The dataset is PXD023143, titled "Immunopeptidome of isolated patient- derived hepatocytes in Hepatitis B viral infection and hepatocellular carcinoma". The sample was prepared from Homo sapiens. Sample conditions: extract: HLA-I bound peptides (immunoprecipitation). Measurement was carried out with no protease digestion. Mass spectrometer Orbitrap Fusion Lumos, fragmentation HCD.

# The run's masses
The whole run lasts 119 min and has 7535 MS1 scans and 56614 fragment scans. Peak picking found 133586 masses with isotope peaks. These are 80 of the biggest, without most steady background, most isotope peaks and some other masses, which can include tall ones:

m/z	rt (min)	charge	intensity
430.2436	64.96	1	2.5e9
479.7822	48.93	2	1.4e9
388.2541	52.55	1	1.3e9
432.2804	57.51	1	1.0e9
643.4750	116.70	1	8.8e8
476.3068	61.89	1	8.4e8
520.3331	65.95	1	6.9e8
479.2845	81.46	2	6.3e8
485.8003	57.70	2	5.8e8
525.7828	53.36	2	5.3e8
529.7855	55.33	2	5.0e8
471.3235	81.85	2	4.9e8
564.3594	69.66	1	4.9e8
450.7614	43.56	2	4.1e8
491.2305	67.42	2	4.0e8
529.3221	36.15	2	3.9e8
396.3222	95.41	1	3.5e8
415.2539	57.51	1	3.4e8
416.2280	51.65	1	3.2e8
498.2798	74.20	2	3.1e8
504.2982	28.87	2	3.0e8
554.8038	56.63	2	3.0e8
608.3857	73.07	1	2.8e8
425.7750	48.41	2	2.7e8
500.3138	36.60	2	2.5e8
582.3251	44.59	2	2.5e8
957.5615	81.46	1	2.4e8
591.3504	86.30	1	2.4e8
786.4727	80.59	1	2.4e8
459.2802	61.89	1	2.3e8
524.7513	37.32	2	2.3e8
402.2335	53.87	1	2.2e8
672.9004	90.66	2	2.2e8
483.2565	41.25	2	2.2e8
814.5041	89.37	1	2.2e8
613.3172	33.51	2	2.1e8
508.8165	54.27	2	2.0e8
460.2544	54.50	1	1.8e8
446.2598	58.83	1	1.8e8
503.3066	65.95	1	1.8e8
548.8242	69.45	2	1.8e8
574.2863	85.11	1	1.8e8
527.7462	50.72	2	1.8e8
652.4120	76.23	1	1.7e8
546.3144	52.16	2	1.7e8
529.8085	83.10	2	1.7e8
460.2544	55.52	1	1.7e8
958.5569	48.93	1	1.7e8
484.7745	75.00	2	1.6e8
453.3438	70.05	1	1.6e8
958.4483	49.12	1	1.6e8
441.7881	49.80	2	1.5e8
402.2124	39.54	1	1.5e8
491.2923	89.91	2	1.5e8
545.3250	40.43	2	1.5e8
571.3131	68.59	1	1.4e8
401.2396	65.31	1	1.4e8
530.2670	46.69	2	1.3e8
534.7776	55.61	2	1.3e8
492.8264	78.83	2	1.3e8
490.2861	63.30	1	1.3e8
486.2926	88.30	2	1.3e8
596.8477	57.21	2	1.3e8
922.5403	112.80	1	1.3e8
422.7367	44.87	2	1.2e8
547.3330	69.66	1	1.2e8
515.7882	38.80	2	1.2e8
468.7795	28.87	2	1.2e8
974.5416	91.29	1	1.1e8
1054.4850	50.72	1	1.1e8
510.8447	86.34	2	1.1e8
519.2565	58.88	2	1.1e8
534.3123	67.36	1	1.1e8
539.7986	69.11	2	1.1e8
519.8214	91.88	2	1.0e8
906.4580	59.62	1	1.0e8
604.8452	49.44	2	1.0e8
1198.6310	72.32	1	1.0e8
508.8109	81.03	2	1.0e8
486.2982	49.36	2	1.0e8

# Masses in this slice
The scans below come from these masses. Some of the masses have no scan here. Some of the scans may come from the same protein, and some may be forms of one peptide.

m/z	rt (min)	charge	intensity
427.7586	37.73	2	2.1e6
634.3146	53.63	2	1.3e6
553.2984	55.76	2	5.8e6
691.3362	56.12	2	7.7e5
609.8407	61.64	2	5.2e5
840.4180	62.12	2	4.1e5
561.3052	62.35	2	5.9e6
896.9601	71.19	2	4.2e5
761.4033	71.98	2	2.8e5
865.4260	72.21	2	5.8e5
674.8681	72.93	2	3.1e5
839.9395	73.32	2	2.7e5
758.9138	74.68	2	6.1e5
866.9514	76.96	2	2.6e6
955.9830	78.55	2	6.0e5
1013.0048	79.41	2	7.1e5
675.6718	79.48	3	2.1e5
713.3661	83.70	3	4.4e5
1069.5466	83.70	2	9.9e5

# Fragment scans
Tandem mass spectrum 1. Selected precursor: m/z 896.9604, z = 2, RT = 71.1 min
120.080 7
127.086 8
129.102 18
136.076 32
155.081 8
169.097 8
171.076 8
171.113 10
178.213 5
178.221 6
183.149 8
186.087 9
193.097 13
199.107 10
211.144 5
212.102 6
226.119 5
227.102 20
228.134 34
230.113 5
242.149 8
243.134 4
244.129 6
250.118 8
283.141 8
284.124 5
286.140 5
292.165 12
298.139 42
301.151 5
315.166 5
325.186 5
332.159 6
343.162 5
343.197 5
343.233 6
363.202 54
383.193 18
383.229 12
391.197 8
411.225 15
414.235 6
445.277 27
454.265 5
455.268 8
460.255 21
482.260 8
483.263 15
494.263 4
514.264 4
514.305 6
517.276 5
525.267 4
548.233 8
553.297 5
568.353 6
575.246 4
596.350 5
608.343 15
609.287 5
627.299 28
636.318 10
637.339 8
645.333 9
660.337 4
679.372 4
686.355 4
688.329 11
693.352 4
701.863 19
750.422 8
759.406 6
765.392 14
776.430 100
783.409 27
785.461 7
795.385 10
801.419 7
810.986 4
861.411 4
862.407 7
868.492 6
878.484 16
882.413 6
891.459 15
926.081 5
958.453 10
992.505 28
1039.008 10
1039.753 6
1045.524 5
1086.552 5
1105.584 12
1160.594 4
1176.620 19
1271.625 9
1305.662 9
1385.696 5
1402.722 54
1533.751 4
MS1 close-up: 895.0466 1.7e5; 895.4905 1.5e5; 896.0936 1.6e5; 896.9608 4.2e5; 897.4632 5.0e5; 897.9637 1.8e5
Candidate: LGGYPEAITDPAYKGQI
Probability: 99%
From: Carbamoyl-phosphate synthase [ammonia], mitochondrial (CPS1, P31327)
Assigned peaks: 776.430: y7; 363.202: a4; 1402.722: y13; 298.139: int(PEA); 228.134: b3; 136.076: imm Y; 992.505: y9; 627.299: int(PEAITD); 445.277: y4; 460.255: int(PAYK); 1176.620: y11; 701.863: y13^2; 608.343: y5; 411.225: int(PEAI); 891.459: y8; 1105.584: y10; 688.329: b7; 171.113: b2; 1305.662: y12; 645.333: int(PAYKGQ); 242.149: y2-H2O; 391.197: b4; 801.419: b8; 332.159: int(PAY); 759.406: y7-NH3; 1385.696: y13-NH3; 284.124: int(DPA); 517.276: int(PAYKG); 553.297: y10^2; 1533.751: b15; 660.337: a7; 693.352: y13-NH3^2; 679.372: y6; 243.134: y2-NH3

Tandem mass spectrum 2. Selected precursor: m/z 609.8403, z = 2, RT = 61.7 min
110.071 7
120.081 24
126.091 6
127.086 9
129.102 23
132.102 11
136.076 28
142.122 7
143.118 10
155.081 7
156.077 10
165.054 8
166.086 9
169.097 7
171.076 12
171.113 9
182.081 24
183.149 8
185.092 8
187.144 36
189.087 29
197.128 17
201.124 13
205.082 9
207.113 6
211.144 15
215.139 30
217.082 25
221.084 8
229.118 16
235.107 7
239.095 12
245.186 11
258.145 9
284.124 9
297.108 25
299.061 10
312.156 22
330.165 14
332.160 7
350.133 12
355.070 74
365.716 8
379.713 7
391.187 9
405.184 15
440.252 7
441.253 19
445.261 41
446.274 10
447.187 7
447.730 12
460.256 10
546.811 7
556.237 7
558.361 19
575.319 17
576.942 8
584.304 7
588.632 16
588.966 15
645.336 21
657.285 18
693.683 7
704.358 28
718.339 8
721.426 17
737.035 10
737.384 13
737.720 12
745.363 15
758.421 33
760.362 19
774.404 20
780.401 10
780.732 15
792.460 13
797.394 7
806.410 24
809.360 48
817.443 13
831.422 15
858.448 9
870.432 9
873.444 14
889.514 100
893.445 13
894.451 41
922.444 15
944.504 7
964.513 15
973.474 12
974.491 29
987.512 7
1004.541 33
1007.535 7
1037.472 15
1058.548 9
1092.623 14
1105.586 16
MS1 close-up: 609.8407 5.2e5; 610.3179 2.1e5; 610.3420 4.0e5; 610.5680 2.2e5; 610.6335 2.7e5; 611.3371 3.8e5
Candidate: ITDPAYKGQIL
Probability: 99%
From: Carbamoyl-phosphate synthase [ammonia], mitochondrial (CPS1, P31327)
Assigned peaks: 889.514: y8; 445.261: y8^2; 187.144: a2; 1004.541: y9; 215.139: b2; 974.491: b9; 136.076: imm Y; 312.156: b3-H2O; 645.336: int(PAYKGQ); 558.361: y5; 197.128: b2-H2O; 721.426: y6; 1105.586: y10; 330.165: b3; 792.460: y7; 245.186: y2; 132.102: y1; 460.256: int(PAYK); 284.124: int(DPA); 447.187: int(DPAY); 332.160: int(PAY); 987.512: y9-NH3

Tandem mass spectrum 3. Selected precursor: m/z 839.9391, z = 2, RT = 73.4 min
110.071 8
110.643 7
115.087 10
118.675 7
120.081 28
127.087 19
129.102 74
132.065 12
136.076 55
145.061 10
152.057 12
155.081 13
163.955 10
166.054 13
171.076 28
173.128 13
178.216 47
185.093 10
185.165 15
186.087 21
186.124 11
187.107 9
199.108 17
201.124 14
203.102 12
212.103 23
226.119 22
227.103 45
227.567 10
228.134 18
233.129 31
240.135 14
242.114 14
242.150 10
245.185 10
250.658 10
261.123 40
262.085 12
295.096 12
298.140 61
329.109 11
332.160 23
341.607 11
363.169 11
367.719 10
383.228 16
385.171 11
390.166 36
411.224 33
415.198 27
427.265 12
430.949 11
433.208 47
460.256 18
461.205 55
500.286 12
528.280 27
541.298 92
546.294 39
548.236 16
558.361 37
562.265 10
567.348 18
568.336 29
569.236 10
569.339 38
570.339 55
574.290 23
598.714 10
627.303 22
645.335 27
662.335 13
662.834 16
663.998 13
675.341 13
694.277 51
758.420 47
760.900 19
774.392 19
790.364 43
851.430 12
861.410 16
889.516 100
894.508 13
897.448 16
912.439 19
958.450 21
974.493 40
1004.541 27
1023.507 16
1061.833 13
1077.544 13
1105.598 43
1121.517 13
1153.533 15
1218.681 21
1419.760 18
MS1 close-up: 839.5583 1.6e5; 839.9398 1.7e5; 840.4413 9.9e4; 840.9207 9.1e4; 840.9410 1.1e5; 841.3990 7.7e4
Relative to scan 2, this peptide measures about 460.20 Da heavier. Recurring here: scan 2's y2, y5, y8, y9 and y10. Moved by the same mass: scan 2's b2 to 675.341 (b6 here), b3 to 790.364 (b7 here).
Candidate: YPEAITDPAYKGQIL
Probability: 99%
From: Carbamoyl-phosphate synthase [ammonia], mitochondrial (CPS1, P31327)
Assigned peaks: 889.516: y8; 298.140: int(PEA); 461.205: b4; 136.076: imm Y; 433.208: a4; 1105.598: y10; 790.364: b7; 261.123: b2; 546.294: a5; 558.361: y5; 390.166: b3; 411.224: int(PEAI); 233.129: a2; 645.335: int(PAYKGQ); 1004.541: y9; 574.290: b5; 332.160: int(PAY); 627.303: int(PEAITD); 958.450: b9; 1218.681: y11; 774.392: b14^2; 460.256: int(PAYK); 1121.517: b10; 675.341: b6; 427.265: int(KGQI); 385.171: int(TDPA); 245.185: y2

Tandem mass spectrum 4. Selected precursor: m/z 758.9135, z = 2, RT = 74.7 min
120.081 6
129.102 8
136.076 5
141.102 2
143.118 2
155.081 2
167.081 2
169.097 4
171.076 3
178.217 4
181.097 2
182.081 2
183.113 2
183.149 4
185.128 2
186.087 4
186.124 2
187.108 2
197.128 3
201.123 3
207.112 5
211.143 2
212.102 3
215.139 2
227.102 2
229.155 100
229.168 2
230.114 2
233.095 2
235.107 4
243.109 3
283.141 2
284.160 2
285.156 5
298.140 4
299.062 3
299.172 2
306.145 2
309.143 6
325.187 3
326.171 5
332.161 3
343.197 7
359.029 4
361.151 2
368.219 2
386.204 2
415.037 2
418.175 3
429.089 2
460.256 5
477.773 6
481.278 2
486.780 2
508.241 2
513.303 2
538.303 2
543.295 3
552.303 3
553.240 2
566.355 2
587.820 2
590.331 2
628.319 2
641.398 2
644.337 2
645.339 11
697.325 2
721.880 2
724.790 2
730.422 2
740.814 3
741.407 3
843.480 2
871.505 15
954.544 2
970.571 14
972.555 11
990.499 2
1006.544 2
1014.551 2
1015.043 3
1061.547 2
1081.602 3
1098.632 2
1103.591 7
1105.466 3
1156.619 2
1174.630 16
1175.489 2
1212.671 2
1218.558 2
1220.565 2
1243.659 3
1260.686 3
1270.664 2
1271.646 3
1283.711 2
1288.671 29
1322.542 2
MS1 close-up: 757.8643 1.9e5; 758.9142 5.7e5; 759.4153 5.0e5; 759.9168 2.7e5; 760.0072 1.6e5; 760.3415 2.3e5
Candidate: PAYKGQILTMANPI
Probability: 99%
From: Carbamoyl-phosphate synthase [ammonia], mitochondrial (CPS1, P31327)
Assigned peaks: 229.155: y2; 1288.671: b12; 1174.630: b11; 871.505: b8; 645.339: b6; 972.555: b9; 1103.591: b10; 343.197: y3; 477.773: b9-H2O^2; 136.076: imm Y; 326.171: y3-NH3; 207.112: int(AY-CO); 460.256: b4; 169.097: b2; 235.107: int(AY); 186.087: int(GQ); 325.187: y3-H2O; 1271.646: b12-NH3; 212.102: int(NP); 332.161: b3; 197.128: int(LT-H2O); 543.295: b10-H2O^2; 552.303: b10^2; 1260.686: a12; 418.175: int(TMAN); 1270.664: b12-H2O; 141.102: a2; 211.143: y2-H2O; 233.095: int(TM); 1156.619: b11-H2O; 215.139: int(LT); 486.780: b9^2; 587.820: b11^2; 283.141: int(ANP); 954.544: b9-H2O; 186.124: int(KG); 299.172: int(GQI)

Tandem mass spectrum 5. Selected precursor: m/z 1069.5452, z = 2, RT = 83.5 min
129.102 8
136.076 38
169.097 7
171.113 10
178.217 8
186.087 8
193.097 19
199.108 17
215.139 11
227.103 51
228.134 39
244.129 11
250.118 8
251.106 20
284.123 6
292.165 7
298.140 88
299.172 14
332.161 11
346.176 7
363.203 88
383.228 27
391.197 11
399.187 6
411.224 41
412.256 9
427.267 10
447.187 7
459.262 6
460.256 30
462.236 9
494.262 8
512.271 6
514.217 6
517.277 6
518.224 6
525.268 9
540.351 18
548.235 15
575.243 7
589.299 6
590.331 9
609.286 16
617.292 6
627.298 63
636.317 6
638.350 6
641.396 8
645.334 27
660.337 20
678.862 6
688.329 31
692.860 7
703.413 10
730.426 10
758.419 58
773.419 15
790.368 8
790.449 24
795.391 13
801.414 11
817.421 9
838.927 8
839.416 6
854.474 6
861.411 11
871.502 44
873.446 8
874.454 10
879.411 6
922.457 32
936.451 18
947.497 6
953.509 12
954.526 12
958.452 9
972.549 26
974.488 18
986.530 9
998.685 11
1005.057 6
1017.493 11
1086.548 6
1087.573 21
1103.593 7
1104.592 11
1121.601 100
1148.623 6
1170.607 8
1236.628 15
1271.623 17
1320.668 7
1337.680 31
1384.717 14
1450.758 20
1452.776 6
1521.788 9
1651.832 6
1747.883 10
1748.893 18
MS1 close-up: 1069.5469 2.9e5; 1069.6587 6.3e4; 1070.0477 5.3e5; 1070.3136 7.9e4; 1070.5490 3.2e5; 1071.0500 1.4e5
Compared with scan 1, the neutral mass is about 345.17 Da heavier. Shared peaks include that scan's b2, b3, b4, b7 and b8. Shifted by that mass: scan 1's y4 to 790.449 (y7 here), y5 to 953.509 (y8 here), y7 to 1121.601 (y10 here), y8 to 1236.628 (y11 here), y9 to 1337.680 (y12 here).
Candidate: LGGYPEAITDPAYKGQILTM
Probability: 99%
From: Carbamoyl-phosphate synthase [ammonia], mitochondrial (CPS1, P31327)
Assigned peaks: 1121.601: y10; 298.140: int(PEA); 363.203: a4; 627.298: int(PEAITD); 411.224: int(PEAI); 228.134: b3; 136.076: imm Y; 688.329: b7; 1337.680: y12; 460.256: int(PAYK); 645.334: y6-NH3; 790.449: y7; 251.106: y2; 1450.758: y13; 660.337: y12-H2O^2; 1748.893: y16 isotope; 1236.628: y11; 773.419: y7-NH3; 299.172: int(GQI); 953.509: y8; 332.161: int(PAY); 391.197: b4; 1017.493: b10; 801.414: b8; 874.454: y16^2; 427.267: int(KGQI); 1747.883: y16; 171.113: b2; 1521.788: y14; 412.256: int(GQIL); 1103.593: y10-H2O; 447.187: int(GYPE); 346.176: y3-H2O; 617.292: b6; 589.299: a6; 284.123: int(DPA); 512.271: int(PEAIT); 459.262: y4-H2O; 517.277: int(PAYKG)

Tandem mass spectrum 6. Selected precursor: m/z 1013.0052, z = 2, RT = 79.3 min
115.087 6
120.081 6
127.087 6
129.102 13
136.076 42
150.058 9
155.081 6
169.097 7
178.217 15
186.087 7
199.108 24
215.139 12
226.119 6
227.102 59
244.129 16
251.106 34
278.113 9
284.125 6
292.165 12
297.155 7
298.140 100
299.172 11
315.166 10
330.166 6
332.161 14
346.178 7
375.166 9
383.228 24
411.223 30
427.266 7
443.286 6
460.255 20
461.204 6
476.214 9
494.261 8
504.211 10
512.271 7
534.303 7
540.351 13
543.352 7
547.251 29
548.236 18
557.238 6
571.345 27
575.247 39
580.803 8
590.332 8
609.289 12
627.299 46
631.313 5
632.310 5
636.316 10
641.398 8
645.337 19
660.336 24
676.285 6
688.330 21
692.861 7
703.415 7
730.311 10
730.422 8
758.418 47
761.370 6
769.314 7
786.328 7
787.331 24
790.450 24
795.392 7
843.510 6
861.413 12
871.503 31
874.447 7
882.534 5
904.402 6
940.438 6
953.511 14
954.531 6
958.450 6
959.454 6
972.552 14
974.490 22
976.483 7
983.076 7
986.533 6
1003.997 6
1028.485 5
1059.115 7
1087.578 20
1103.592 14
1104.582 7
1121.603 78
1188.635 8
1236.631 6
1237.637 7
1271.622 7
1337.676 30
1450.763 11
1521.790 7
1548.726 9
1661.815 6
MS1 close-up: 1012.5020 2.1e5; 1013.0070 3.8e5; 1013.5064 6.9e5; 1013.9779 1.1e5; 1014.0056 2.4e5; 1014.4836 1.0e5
Compared with scan 5, this peptide measures about 113.08 Da lighter. Recurring here: scan 5's y7, y8, y10, y11, y12, y13, y14 and y16^2. Moved by the same mass: scan 5's b4 to 278.113 (b3 here), b6 to 504.211 (b5 here), b7 to 575.247 (b6 here), b8 to 688.330 (b7 here), b10 to 904.402 (b9 here).
Candidate: GGYPEAITDPAYKGQILTM
Probability: 99%
From: Carbamoyl-phosphate synthase [ammonia], mitochondrial (CPS1, P31327)
Assigned peaks: 298.140: int(PEA); 1121.603: y10; 627.299: int(PEAITD); 136.076: imm Y; 575.247: b6; 251.106: y2; 1337.676: y12; 411.223: int(PEAI); 547.251: a6; 790.450: y7; 660.336: y12-H2O^2; 688.330: b7; 460.255: int(PAYK); 645.337: int(PAYKGQ); 332.161: int(PAY); 953.511: y8; 1103.592: y10-H2O; 1450.763: y13; 299.172: int(GQI); 504.211: b5; 1548.726: b15; 278.113: b3; 476.214: a5; 150.058: y1; 375.166: b4; 874.447: y16^2; 1521.790: y14; 1237.637: y11 isotope; 1104.582: y10-NH3; 346.178: y3-H2O; 512.271: int(PEAIT); 427.266: int(KGQI); 904.402: b9; 557.238: b6-H2O; 1661.815: b16; 284.125: int(DPA); 1003.997: prec-H2O^2; 461.204: int(YPEA); 330.166: int(ITD); 1236.631: y11

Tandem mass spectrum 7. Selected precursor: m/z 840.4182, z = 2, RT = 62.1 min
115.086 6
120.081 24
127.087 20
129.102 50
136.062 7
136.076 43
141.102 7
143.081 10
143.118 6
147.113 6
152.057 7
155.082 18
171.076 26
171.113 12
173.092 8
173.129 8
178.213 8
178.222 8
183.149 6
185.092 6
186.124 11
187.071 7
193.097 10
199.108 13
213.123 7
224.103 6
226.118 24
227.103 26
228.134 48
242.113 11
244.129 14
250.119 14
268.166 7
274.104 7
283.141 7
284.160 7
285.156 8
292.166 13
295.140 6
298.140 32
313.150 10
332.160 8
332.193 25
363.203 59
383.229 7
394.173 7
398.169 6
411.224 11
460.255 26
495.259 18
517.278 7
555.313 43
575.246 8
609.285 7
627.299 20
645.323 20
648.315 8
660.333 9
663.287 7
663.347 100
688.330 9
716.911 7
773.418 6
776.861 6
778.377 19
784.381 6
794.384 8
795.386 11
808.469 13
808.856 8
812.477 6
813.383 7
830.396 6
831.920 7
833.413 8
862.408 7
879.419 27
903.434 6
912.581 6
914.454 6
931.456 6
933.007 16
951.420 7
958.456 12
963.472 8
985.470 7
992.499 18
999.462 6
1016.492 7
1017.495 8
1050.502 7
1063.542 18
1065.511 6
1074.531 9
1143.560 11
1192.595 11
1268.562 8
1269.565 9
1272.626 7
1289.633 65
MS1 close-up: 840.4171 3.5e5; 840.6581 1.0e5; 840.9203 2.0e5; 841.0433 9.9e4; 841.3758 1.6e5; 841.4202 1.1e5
Compared with scan 1, this peptide measures about 113.08 Da lighter. Recurring here: scan 1's b2, b3 and b7. Shifted by that mass: that scan's y4 to 332.193 (y3 here), y5 to 495.259 (y4 here), y7 to 663.347 (y6 here), y8 to 778.377 (y7 here), y9 to 879.419 (y8 here).
Candidate: LGGYPEAITDPAYKGQ
Probability: 99%
From: Carbamoyl-phosphate synthase [ammonia], mitochondrial (CPS1, P31327)
Assigned peaks: 663.347: y6; 1289.633: y12; 363.203: int(AYK); 228.134: b3; 136.076: imm Y; 298.140: int(PEA); 879.419: y8; 460.255: int(PAYK); 332.193: y3; 645.323: y12^2; 627.299: int(PEAITD); 778.377: y7; 495.259: y4; 1063.542: y10; 992.499: y9; 171.113: b2; 411.224: int(PEAI); 1192.595: y11; 688.330: b7; 660.333: a7; 1017.495: b10; 332.160: int(PAY); 517.278: int(PAYKG); 187.071: y2-NH3; 143.118: a2

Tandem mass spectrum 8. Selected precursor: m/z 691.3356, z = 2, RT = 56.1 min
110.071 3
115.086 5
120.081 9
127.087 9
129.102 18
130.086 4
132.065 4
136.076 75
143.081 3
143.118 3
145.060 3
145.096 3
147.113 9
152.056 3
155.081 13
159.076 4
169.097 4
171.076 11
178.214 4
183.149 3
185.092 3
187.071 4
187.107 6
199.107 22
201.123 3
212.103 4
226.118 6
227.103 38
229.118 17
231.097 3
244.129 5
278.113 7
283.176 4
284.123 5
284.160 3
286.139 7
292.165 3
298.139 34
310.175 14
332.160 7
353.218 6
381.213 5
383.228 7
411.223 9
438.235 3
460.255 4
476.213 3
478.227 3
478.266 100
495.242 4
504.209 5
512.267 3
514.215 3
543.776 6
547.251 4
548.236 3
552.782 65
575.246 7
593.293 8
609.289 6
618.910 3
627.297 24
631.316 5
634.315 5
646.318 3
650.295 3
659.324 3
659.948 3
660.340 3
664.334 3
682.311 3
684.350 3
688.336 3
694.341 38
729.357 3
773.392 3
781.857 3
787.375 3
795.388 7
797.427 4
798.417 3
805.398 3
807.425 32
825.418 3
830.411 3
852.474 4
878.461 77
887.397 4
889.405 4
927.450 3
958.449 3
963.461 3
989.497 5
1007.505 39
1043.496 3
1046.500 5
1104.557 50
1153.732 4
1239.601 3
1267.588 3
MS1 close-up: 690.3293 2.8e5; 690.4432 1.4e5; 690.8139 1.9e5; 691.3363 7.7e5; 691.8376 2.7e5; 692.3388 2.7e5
Against scan 6, this peptide measures about 643.34 Da lighter. Shared peaks include scan 6's b3, b5, b6 and b7. Moved by the same mass: scan 6's y7 to 147.113 (y1 here), y8 to 310.175 (y2 here), y10 to 478.266 (y4 here), y11 to 593.293 (y5 here), y12 to 694.341 (y6 here).
Candidate: GGYPEAITDPAYK
Probability: 99%
From: Carbamoyl-phosphate synthase [ammonia], mitochondrial (CPS1, P31327)
Assigned peaks: 478.266: y4; 878.461: y8; 136.076: imm Y; 552.782: y10^2; 1104.557: y10; 1007.505: y9; 694.341: y6; 227.103: int(PE); 298.139: int(PEA); 807.425: y7; 627.297: int(PEAITD); 199.107: int(PE-CO); 129.102: y1-H2O; 310.175: y2; 411.223: int(PEAI); 147.113: y1; 593.293: y5; 278.113: b3; 332.160: int(PAY); 575.246: b6; 543.776: y10-H2O^2; 381.213: y3; 989.497: y9-H2O; 634.315: y11^2; 284.123: int(DPA); 504.209: b5; 547.251: a6; 130.086: y1-NH3; 169.097: int(PA); 460.255: y4-H2O; 292.165: y2-H2O; 688.336: b7; 476.213: a5; 660.340: a7

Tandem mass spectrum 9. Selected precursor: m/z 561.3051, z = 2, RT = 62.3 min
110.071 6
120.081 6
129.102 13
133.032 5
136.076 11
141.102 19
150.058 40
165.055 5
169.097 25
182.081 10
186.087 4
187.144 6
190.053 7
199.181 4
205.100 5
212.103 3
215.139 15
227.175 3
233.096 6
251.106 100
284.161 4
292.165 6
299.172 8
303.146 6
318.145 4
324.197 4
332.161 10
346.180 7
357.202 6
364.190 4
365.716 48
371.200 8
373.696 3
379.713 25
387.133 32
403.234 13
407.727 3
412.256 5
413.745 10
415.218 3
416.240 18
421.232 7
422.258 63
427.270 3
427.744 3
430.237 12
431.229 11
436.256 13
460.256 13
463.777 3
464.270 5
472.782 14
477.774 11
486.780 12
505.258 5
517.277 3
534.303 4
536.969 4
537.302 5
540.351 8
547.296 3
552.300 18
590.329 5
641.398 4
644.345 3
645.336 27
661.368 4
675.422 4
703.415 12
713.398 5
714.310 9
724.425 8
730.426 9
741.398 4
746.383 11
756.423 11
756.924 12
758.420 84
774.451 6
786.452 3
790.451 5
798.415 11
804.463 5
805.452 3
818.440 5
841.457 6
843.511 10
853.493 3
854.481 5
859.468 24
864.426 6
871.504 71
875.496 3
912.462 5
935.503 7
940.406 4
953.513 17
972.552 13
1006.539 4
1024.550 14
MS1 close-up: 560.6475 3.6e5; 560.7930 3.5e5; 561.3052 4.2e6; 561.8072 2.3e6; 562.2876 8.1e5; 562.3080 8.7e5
Against scan 4, the neutral mass is about 395.22 Da lighter. The peaks in common include scan 4's b2, b3, b4, b6, b8, b9 and b9^2.
Candidate: PAYKGQILTM
Probability: 99%
From: Carbamoyl-phosphate synthase [ammonia], mitochondrial (CPS1, P31327)
Assigned peaks: 251.106: y2; 758.420: b7; 871.504: b8; 150.058: y1; 645.336: b6; 169.097: b2; 379.713: b7^2; 141.102: a2; 552.300: prec-H2O^2; 953.513: y8; 215.139: int(LT); 1024.550: y9; 972.552: b9; 436.256: b8^2; 460.256: b4; 486.780: b9^2; 136.076: imm Y; 477.774: b9-H2O^2; 332.161: b3; 843.511: a8; 730.426: a7; 299.172: int(GQI); 371.200: b7-NH3^2; 935.503: y8-H2O; 346.180: y3-H2O; 233.096: y2-H2O; 187.144: int(LT-CO); 292.165: int(YK); 412.256: int(GQIL); 790.451: y7; 854.481: b8-NH3; 199.181: int(IL-CO); 741.398: b7-NH3; 1006.539: y9-H2O; 364.190: y3; 186.087: int(GQ); 227.175: int(IL); 427.270: int(KGQI); 853.493: b8-H2O; 427.744: b8-NH3^2; 644.345: y6-H2O; 517.277: b5

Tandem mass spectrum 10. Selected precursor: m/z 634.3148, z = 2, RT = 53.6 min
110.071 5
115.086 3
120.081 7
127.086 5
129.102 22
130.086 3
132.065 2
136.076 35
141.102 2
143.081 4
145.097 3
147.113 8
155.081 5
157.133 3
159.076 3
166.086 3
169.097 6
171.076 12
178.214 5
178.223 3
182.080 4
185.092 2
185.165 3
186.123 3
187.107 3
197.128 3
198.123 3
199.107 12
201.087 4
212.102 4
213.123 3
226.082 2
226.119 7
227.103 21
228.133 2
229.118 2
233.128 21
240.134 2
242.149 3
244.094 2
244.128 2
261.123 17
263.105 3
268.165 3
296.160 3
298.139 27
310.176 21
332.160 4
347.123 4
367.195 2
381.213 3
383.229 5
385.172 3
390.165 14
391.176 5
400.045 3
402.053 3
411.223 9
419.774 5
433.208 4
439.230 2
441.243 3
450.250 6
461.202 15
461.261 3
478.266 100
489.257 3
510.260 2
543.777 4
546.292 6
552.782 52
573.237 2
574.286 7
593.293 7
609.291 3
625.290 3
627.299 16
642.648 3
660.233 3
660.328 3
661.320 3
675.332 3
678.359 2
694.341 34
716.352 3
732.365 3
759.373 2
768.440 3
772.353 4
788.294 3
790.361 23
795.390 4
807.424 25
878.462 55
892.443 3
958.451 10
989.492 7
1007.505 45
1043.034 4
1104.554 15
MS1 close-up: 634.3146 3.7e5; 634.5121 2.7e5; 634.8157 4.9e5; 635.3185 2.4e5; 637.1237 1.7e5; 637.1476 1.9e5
Compared with scan 8, the neutral mass is about 114.04 Da lighter. Shared peaks include scan 8's y4, y5, y6, y7, y8, y9, y10 and y10^2. Moved by the same mass: scan 8's b5 to 390.165 (b3 here), b6 to 461.202 (b4 here), b7 to 574.286 (b5 here).
Candidate: YPEAITDPAYK
Probability: 99%
From: Carbamoyl-phosphate synthase [ammonia], mitochondrial (CPS1, P31327)
Assigned peaks: 478.266: y4; 878.462: y8; 552.782: y10^2; 1007.505: y9; 136.076: imm Y; 694.341: y6; 298.139: int(PEA); 807.424: y7; 790.361: b7; 129.102: y1-H2O; 227.103: int(PE); 310.176: y2; 233.128: a2; 261.123: b2; 627.299: int(PEAITD); 1104.554: y10; 461.202: b4; 390.165: b3; 199.107: int(PE-CO); 958.451: b9; 411.223: int(PEAI); 147.113: y1; 574.286: b5; 593.293: y5; 989.492: y9-H2O; 546.292: a5; 169.097: int(PA); 772.353: b7-H2O; 332.160: int(PAY); 543.777: y10-H2O^2; 433.208: a4; 201.087: int(EA); 385.172: int(TDPA); 130.086: y1-NH3; 675.332: b6; 381.213: y3; 141.102: int(PA-CO)

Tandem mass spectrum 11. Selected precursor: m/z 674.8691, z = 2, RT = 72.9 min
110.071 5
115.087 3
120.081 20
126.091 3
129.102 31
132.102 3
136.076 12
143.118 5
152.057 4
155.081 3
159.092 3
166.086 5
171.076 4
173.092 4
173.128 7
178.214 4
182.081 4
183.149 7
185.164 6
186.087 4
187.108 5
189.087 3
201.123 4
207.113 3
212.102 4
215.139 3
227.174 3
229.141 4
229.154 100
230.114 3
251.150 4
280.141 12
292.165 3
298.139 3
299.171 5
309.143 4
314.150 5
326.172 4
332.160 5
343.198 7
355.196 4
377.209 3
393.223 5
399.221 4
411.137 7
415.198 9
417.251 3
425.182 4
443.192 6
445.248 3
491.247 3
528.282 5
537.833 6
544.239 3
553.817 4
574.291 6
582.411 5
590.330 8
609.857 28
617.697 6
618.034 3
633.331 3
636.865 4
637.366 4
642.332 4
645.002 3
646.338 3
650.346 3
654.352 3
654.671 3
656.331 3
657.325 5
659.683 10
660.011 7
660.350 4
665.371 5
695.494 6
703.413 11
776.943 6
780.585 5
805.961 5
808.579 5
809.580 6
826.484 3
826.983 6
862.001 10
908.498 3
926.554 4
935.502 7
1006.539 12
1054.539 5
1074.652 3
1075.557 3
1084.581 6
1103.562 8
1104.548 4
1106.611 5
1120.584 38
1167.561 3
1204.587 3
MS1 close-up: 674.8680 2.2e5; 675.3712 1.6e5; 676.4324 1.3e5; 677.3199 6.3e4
Relative to scan 4, the neutral mass is about 168.09 Da lighter. The peaks in common include that scan's y2 and y3. Shifted by that mass: that scan's b4 to 292.165 (b2 here), b8 to 703.413 (b6 here), b10 to 935.502 (b8 here), b11 to 1006.539 (b9 here), b12 to 1120.584 (b10 here).
Candidate: YKGQILTMANPI
Probability: 95%
From: Carbamoyl-phosphate synthase [ammonia], mitochondrial (CPS1, P31327)
Assigned peaks: 229.154: y2; 1120.584: b10; 136.076: imm Y; 1006.539: b9; 703.413: b6; 590.330: b5; 1103.562: b10-NH3; 935.502: b8; 343.198: y3; 332.160: b3-NH3; 299.171: int(GQI); 326.172: y3-NH3; 292.165: b2; 132.102: y1

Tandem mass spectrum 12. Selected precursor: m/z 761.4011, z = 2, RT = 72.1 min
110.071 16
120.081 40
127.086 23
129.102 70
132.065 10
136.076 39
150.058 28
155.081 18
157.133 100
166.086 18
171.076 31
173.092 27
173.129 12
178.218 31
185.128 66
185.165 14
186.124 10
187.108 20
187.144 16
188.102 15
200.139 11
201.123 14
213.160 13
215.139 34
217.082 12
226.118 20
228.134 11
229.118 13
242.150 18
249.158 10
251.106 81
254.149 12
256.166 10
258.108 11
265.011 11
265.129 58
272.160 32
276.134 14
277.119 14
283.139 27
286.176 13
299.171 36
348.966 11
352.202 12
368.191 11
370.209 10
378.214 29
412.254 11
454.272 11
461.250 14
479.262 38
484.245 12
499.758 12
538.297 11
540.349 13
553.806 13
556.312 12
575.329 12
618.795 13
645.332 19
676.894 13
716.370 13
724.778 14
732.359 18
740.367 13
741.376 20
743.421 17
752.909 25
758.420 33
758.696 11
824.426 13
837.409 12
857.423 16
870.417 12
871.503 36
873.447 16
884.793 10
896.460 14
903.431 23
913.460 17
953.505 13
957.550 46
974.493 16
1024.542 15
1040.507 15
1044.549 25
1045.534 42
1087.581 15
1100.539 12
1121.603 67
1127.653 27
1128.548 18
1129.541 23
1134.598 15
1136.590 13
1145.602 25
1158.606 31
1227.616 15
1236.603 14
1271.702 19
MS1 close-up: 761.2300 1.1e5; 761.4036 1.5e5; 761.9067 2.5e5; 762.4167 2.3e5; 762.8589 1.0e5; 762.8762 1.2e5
Relative to scan 9, this peptide measures about 400.19 Da heavier. Recurring here: scan 9's y1, y2, y8 and y9. Shifted by that mass: scan 9's b3 to 732.359 (b7 here), b6 to 1045.534 (b10 here), b7 to 1158.606 (b11 here), b8 to 1271.702 (b12 here).
Candidate: AITDPAYKGQILTM
Probability: 99%
From: Carbamoyl-phosphate synthase [ammonia], mitochondrial (CPS1, P31327)
Assigned peaks: 157.133: a2; 251.106: y2; 1121.603: y10; 185.128: b2; 1045.534: b10; 136.076: imm Y; 299.171: int(GQI); 1158.606: b11; 150.058: y1; 645.332: y6-NH3; 1271.702: b12; 732.359: b7; 1024.542: y9; 953.505: y8; 286.176: b3; 412.254: int(GQIL)

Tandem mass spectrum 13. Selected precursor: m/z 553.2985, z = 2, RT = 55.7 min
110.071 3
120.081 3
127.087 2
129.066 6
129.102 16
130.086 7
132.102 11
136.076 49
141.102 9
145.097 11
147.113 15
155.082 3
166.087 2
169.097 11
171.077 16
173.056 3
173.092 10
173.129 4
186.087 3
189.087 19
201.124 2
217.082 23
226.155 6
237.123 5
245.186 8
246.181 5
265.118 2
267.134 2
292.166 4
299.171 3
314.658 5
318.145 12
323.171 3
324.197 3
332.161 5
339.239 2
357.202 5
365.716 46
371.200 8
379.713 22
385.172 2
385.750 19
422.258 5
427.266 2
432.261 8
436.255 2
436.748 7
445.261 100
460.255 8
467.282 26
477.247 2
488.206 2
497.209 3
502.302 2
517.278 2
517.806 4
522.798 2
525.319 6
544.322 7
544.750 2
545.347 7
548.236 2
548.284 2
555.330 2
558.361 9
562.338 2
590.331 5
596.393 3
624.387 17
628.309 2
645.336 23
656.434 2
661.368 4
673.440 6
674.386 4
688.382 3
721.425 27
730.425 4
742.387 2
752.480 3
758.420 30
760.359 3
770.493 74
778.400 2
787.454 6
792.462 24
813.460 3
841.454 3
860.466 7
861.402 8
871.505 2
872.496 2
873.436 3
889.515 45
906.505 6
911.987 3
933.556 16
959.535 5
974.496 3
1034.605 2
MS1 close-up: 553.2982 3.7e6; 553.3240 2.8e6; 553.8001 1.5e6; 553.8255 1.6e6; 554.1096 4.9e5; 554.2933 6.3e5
Relative to scan 2, this peptide measures about 113.08 Da lighter. Recurring here: scan 2's y1, y2, y5, y6, y7, y8 and y8^2. Shifted by that mass: that scan's b3 to 217.082 (b2 here), b9 to 861.402 (b8 here).
Candidate: TDPAYKGQIL
Probability: 99%
From: Carbamoyl-phosphate synthase [ammonia], mitochondrial (CPS1, P31327)
Assigned peaks: 445.261: y8^2; 136.076: imm Y; 889.515: y8; 721.425: y6; 792.462: y7; 645.336: int(PAYKGQ); 217.082: b2; 189.087: a2; 132.102: y1; 558.361: y5; 861.402: b8; 460.255: int(PAYK); 245.186: y2; 436.748: y8-NH3^2; 332.161: int(PAY); 299.171: int(GQI); 974.496: b9; 517.278: int(PAYKG); 872.496: y8-NH3; 427.266: int(KGQI); 548.236: b5; 477.247: int(YKGQ); 385.172: b4
Probably co-isolated: ATYPKIWVK (2+, m/z 553.32): 147.113: y1; 173.092: b2; 246.181: y2; 432.261: y3; 545.347: y4; 673.440: y5; 674.386: b6; 770.493: y6; 860.466: b7; 933.556: y7; 959.535: b8; 1034.605: y8

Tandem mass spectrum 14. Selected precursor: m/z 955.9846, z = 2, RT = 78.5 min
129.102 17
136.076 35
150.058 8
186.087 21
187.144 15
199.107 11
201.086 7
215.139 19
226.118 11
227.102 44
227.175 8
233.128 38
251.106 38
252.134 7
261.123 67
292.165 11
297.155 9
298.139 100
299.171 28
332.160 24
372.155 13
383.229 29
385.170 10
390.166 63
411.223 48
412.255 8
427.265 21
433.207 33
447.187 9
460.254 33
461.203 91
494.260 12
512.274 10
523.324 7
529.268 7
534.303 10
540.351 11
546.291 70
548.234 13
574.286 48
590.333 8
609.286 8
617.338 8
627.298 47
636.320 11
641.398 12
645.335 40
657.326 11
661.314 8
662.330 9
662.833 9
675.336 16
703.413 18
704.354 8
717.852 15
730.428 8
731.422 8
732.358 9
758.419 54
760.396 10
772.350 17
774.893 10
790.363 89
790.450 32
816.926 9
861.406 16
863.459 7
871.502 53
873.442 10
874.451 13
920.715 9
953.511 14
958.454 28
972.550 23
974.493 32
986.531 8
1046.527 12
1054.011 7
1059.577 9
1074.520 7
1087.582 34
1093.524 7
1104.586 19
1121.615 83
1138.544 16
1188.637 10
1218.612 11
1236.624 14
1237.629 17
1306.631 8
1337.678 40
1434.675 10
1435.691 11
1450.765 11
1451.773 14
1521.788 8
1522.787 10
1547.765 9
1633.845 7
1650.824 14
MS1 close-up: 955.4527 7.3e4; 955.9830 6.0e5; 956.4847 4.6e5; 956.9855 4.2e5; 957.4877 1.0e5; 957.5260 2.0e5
Against scan 6, the neutral mass is about 114.04 Da lighter. Recurring here: that scan's y7, y8, y10, y11, y12, y13, y14 and y16^2. Moved by the same mass: that scan's b4 to 261.123 (b2 here), b5 to 390.166 (b3 here), b6 to 461.203 (b4 here), b7 to 574.286 (b5 here), b9 to 790.363 (b7 here).
Candidate: YPEAITDPAYKGQILTM
Probability: 99%
From: Carbamoyl-phosphate synthase [ammonia], mitochondrial (CPS1, P31327)
Assigned peaks: 298.139: int(PEA); 461.203: b4; 790.363: b7; 1121.615: y10; 546.291: a5; 261.123: b2; 390.166: b3; 574.286: b5; 411.223: int(PEAI); 627.298: int(PEAITD); 227.102: int(PE); 645.335: y6-NH3; 1337.678: y12; 233.128: a2; 251.106: y2; 136.076: imm Y; 433.207: a4; 460.254: int(PAYK); 790.450: y7; 299.171: int(GQI); 958.454: b9; 332.160: int(PAY); 186.087: int(GQ); 427.265: int(KGQI); 215.139: int(IT); 1104.586: y10-NH3; 772.350: b7-H2O; 1237.629: y11 isotope; 675.336: b6; 717.852: b13^2; 187.144: int(IT-CO); 1451.773: y13 isotope; 1236.624: y11; 1650.824: y15; 953.511: y8; 372.155: b3-H2O; 874.451: y16^2; 292.165: int(YK); 199.107: int(PE-CO); 1218.612: y11-H2O; 657.326: b6-H2O; 1450.765: y13; 1434.675: b13; 1522.787: y14 isotope; 385.170: int(TDPA); 512.274: int(PEAIT); 447.187: int(DPAY); 1547.765: b14; 816.926: y15-H2O^2; 412.255: int(GQIL); 1521.788: y14; 227.175: int(IL); 1306.631: b12; 150.058: y1; 201.086: int(EA)

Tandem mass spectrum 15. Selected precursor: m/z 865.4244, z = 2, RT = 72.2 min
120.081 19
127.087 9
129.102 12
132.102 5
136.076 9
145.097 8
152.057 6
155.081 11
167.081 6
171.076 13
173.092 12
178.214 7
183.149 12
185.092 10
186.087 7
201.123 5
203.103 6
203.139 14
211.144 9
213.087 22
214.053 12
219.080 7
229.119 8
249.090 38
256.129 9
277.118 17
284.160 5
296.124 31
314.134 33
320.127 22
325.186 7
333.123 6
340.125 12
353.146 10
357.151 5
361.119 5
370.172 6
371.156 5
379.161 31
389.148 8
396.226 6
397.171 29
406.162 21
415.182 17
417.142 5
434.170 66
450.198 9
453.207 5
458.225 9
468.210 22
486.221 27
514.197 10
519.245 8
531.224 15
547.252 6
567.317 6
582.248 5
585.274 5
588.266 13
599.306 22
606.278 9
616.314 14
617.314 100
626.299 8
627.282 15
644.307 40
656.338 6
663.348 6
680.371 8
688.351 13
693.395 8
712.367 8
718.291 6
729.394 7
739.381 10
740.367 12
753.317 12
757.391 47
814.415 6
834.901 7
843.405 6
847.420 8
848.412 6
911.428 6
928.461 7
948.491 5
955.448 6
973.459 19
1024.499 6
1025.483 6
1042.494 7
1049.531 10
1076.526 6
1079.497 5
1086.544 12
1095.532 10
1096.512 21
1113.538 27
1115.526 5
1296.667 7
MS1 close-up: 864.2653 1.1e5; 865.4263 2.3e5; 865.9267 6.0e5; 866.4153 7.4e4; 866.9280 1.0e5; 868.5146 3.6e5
Candidate: TM[+15.9949]ANPIIGNGGAPDTTAL
Probability: 99%
From: Carbamoyl-phosphate synthase [ammonia], mitochondrial (CPS1, P31327)
Assigned peaks: 617.314: y6; 434.170: b4; 757.391: b7; 644.307: b6; 249.090: b2; 314.134: int(PDT); 296.124: int(PDT-H2O); 486.221: int(PDTTA); 1113.538: b12; 599.306: y6-H2O; 320.127: b3; 213.087: int(PD); 1096.512: b12-NH3; 973.459: y11; 415.182: int(PDTT); 627.282: b6-NH3; 531.224: b5; 616.314: a6; 203.139: y2; 688.351: y7; 1086.544: y12; 173.092: int(TA); 183.149: int(PI-CO); 740.367: b7-NH3; 155.081: int(TA-H2O); 1095.532: b12-H2O; 1049.531: b12-CH4SO; 185.092: b2-CH4SO; 739.381: b7-H2O; 514.197: b5-NH3; 256.129: b3-CH4SO; 211.144: int(PI); 145.097: int(TA-CO); 693.395: b7-CH4SO; 626.299: b6-H2O; 729.394: a7; 219.080: int(M[+15.9949]A); 325.186: int(NPI); 1042.494: b11; 928.461: b9; 186.087: int(AN); 333.123: int(M[+15.9949]AN); 370.172: b4-CH4SO; 814.415: b8; 955.448: y11-H2O; 396.226: int(ANPI); 203.103: int(TT); 911.428: b9-NH3; 132.102: y1; 417.142: b4-NH3

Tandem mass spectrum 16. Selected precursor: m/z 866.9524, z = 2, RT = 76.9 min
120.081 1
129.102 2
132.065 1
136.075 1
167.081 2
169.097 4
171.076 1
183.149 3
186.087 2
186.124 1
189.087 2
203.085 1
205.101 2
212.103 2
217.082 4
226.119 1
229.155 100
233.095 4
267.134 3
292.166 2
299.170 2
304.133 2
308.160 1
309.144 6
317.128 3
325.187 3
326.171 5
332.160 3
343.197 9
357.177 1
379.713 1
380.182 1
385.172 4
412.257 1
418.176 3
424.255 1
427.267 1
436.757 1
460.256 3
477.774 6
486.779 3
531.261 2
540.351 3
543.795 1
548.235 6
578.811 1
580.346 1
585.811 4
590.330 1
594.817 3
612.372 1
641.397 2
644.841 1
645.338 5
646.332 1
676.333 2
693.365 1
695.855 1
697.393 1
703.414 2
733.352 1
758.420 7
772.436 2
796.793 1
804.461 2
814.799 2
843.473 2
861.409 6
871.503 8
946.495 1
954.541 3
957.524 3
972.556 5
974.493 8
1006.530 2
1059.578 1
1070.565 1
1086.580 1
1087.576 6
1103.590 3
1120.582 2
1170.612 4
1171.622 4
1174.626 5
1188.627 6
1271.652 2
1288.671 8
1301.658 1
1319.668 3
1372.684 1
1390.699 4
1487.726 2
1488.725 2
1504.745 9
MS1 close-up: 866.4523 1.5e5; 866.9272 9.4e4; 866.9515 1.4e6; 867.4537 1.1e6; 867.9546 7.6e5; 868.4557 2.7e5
Compared with scan 4, the neutral mass is about 216.08 Da heavier. Recurring here: scan 4's y2 and y3. Shifted by that mass: that scan's b2 to 385.172 (b4 here), b3 to 548.235 (b5 here), b4 to 676.333 (b6 here), b6 to 861.409 (b8 here), b8 to 1087.576 (b10 here).
Candidate: TDPAYKGQILTMANPI
Probability: 99%
From: Carbamoyl-phosphate synthase [ammonia], mitochondrial (CPS1, P31327)
Assigned peaks: 229.155: y2; 343.197: y3; 1504.745: b14; 974.493: b9; 548.235: b5; 1087.576: b10; 1188.627: b11; 861.409: b8; 326.171: y3-NH3; 645.338: int(PAYKGQ); 217.082: b2; 585.811: b11-H2O^2; 1390.699: b13; 385.172: b4; 1171.622: b11-H2O isotope; 1170.612: b11-H2O; 233.095: int(TM); 169.097: int(PA); 325.187: y3-H2O; 460.256: int(PAYK); 332.160: int(PAY); 1319.668: b12; 317.128: int(MAN); 418.176: int(TMAN); 594.817: b11^2; 212.103: int(NP); 186.087: int(GQ); 205.101: int(TM-CO); 1488.725: b14-NH3 isotope; 1487.726: b14-NH3; 292.166: int(YK); 676.333: b6; 299.170: int(GQI); 189.087: a2; 304.133: int(TMA); 733.352: b7; 136.075: imm Y; 1301.658: b12-H2O; 427.267: int(KGQI); 203.085: int(MA); 1059.578: a10; 946.495: a9; 1372.684: b13-H2O; 412.257: int(GQIL); 186.124: int(KG); 357.177: a4; 695.855: b13^2

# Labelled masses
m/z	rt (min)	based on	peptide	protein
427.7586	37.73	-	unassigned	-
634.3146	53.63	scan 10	YPEAITDPAYK	CPS1
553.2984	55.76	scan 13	TDPAYKGQIL	CPS1
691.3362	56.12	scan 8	GGYPEAITDPAYK	CPS1
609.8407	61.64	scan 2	ITDPAYKGQIL	CPS1
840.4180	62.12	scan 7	LGGYPEAITDPAYKGQ	CPS1
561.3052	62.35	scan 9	PAYKGQILTM	CPS1
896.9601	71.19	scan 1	LGGYPEAITDPAYKGQI	CPS1
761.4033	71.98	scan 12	AITDPAYKGQILTM	CPS1
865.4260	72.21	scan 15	TM[+15.9949]ANPIIGNGGAPDTTAL	CPS1
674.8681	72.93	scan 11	YKGQILTMANPI	CPS1
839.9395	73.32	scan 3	YPEAITDPAYKGQIL	CPS1
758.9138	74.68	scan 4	PAYKGQILTMANPI	CPS1
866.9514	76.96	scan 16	TDPAYKGQILTMANPI	CPS1
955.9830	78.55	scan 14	YPEAITDPAYKGQILTM	CPS1
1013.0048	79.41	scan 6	GGYPEAITDPAYKGQILTM	CPS1
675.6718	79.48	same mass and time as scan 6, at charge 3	GGYPEAITDPAYKGQILTM	CPS1
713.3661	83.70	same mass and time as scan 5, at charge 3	LGGYPEAITDPAYKGQILTM	CPS1
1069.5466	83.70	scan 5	LGGYPEAITDPAYKGQILTM	CPS1

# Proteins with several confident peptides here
- Scans 1, 2, 3, 4, 5, 6, 7, 8, 9, 10, 11, 12, 13, 14, 15 and 16: 16 peptides of Carbamoyl-phosphate synthase [ammonia], mitochondrial (CPS1, P31327). These scans cover residues 77-112 of its 1500 residues.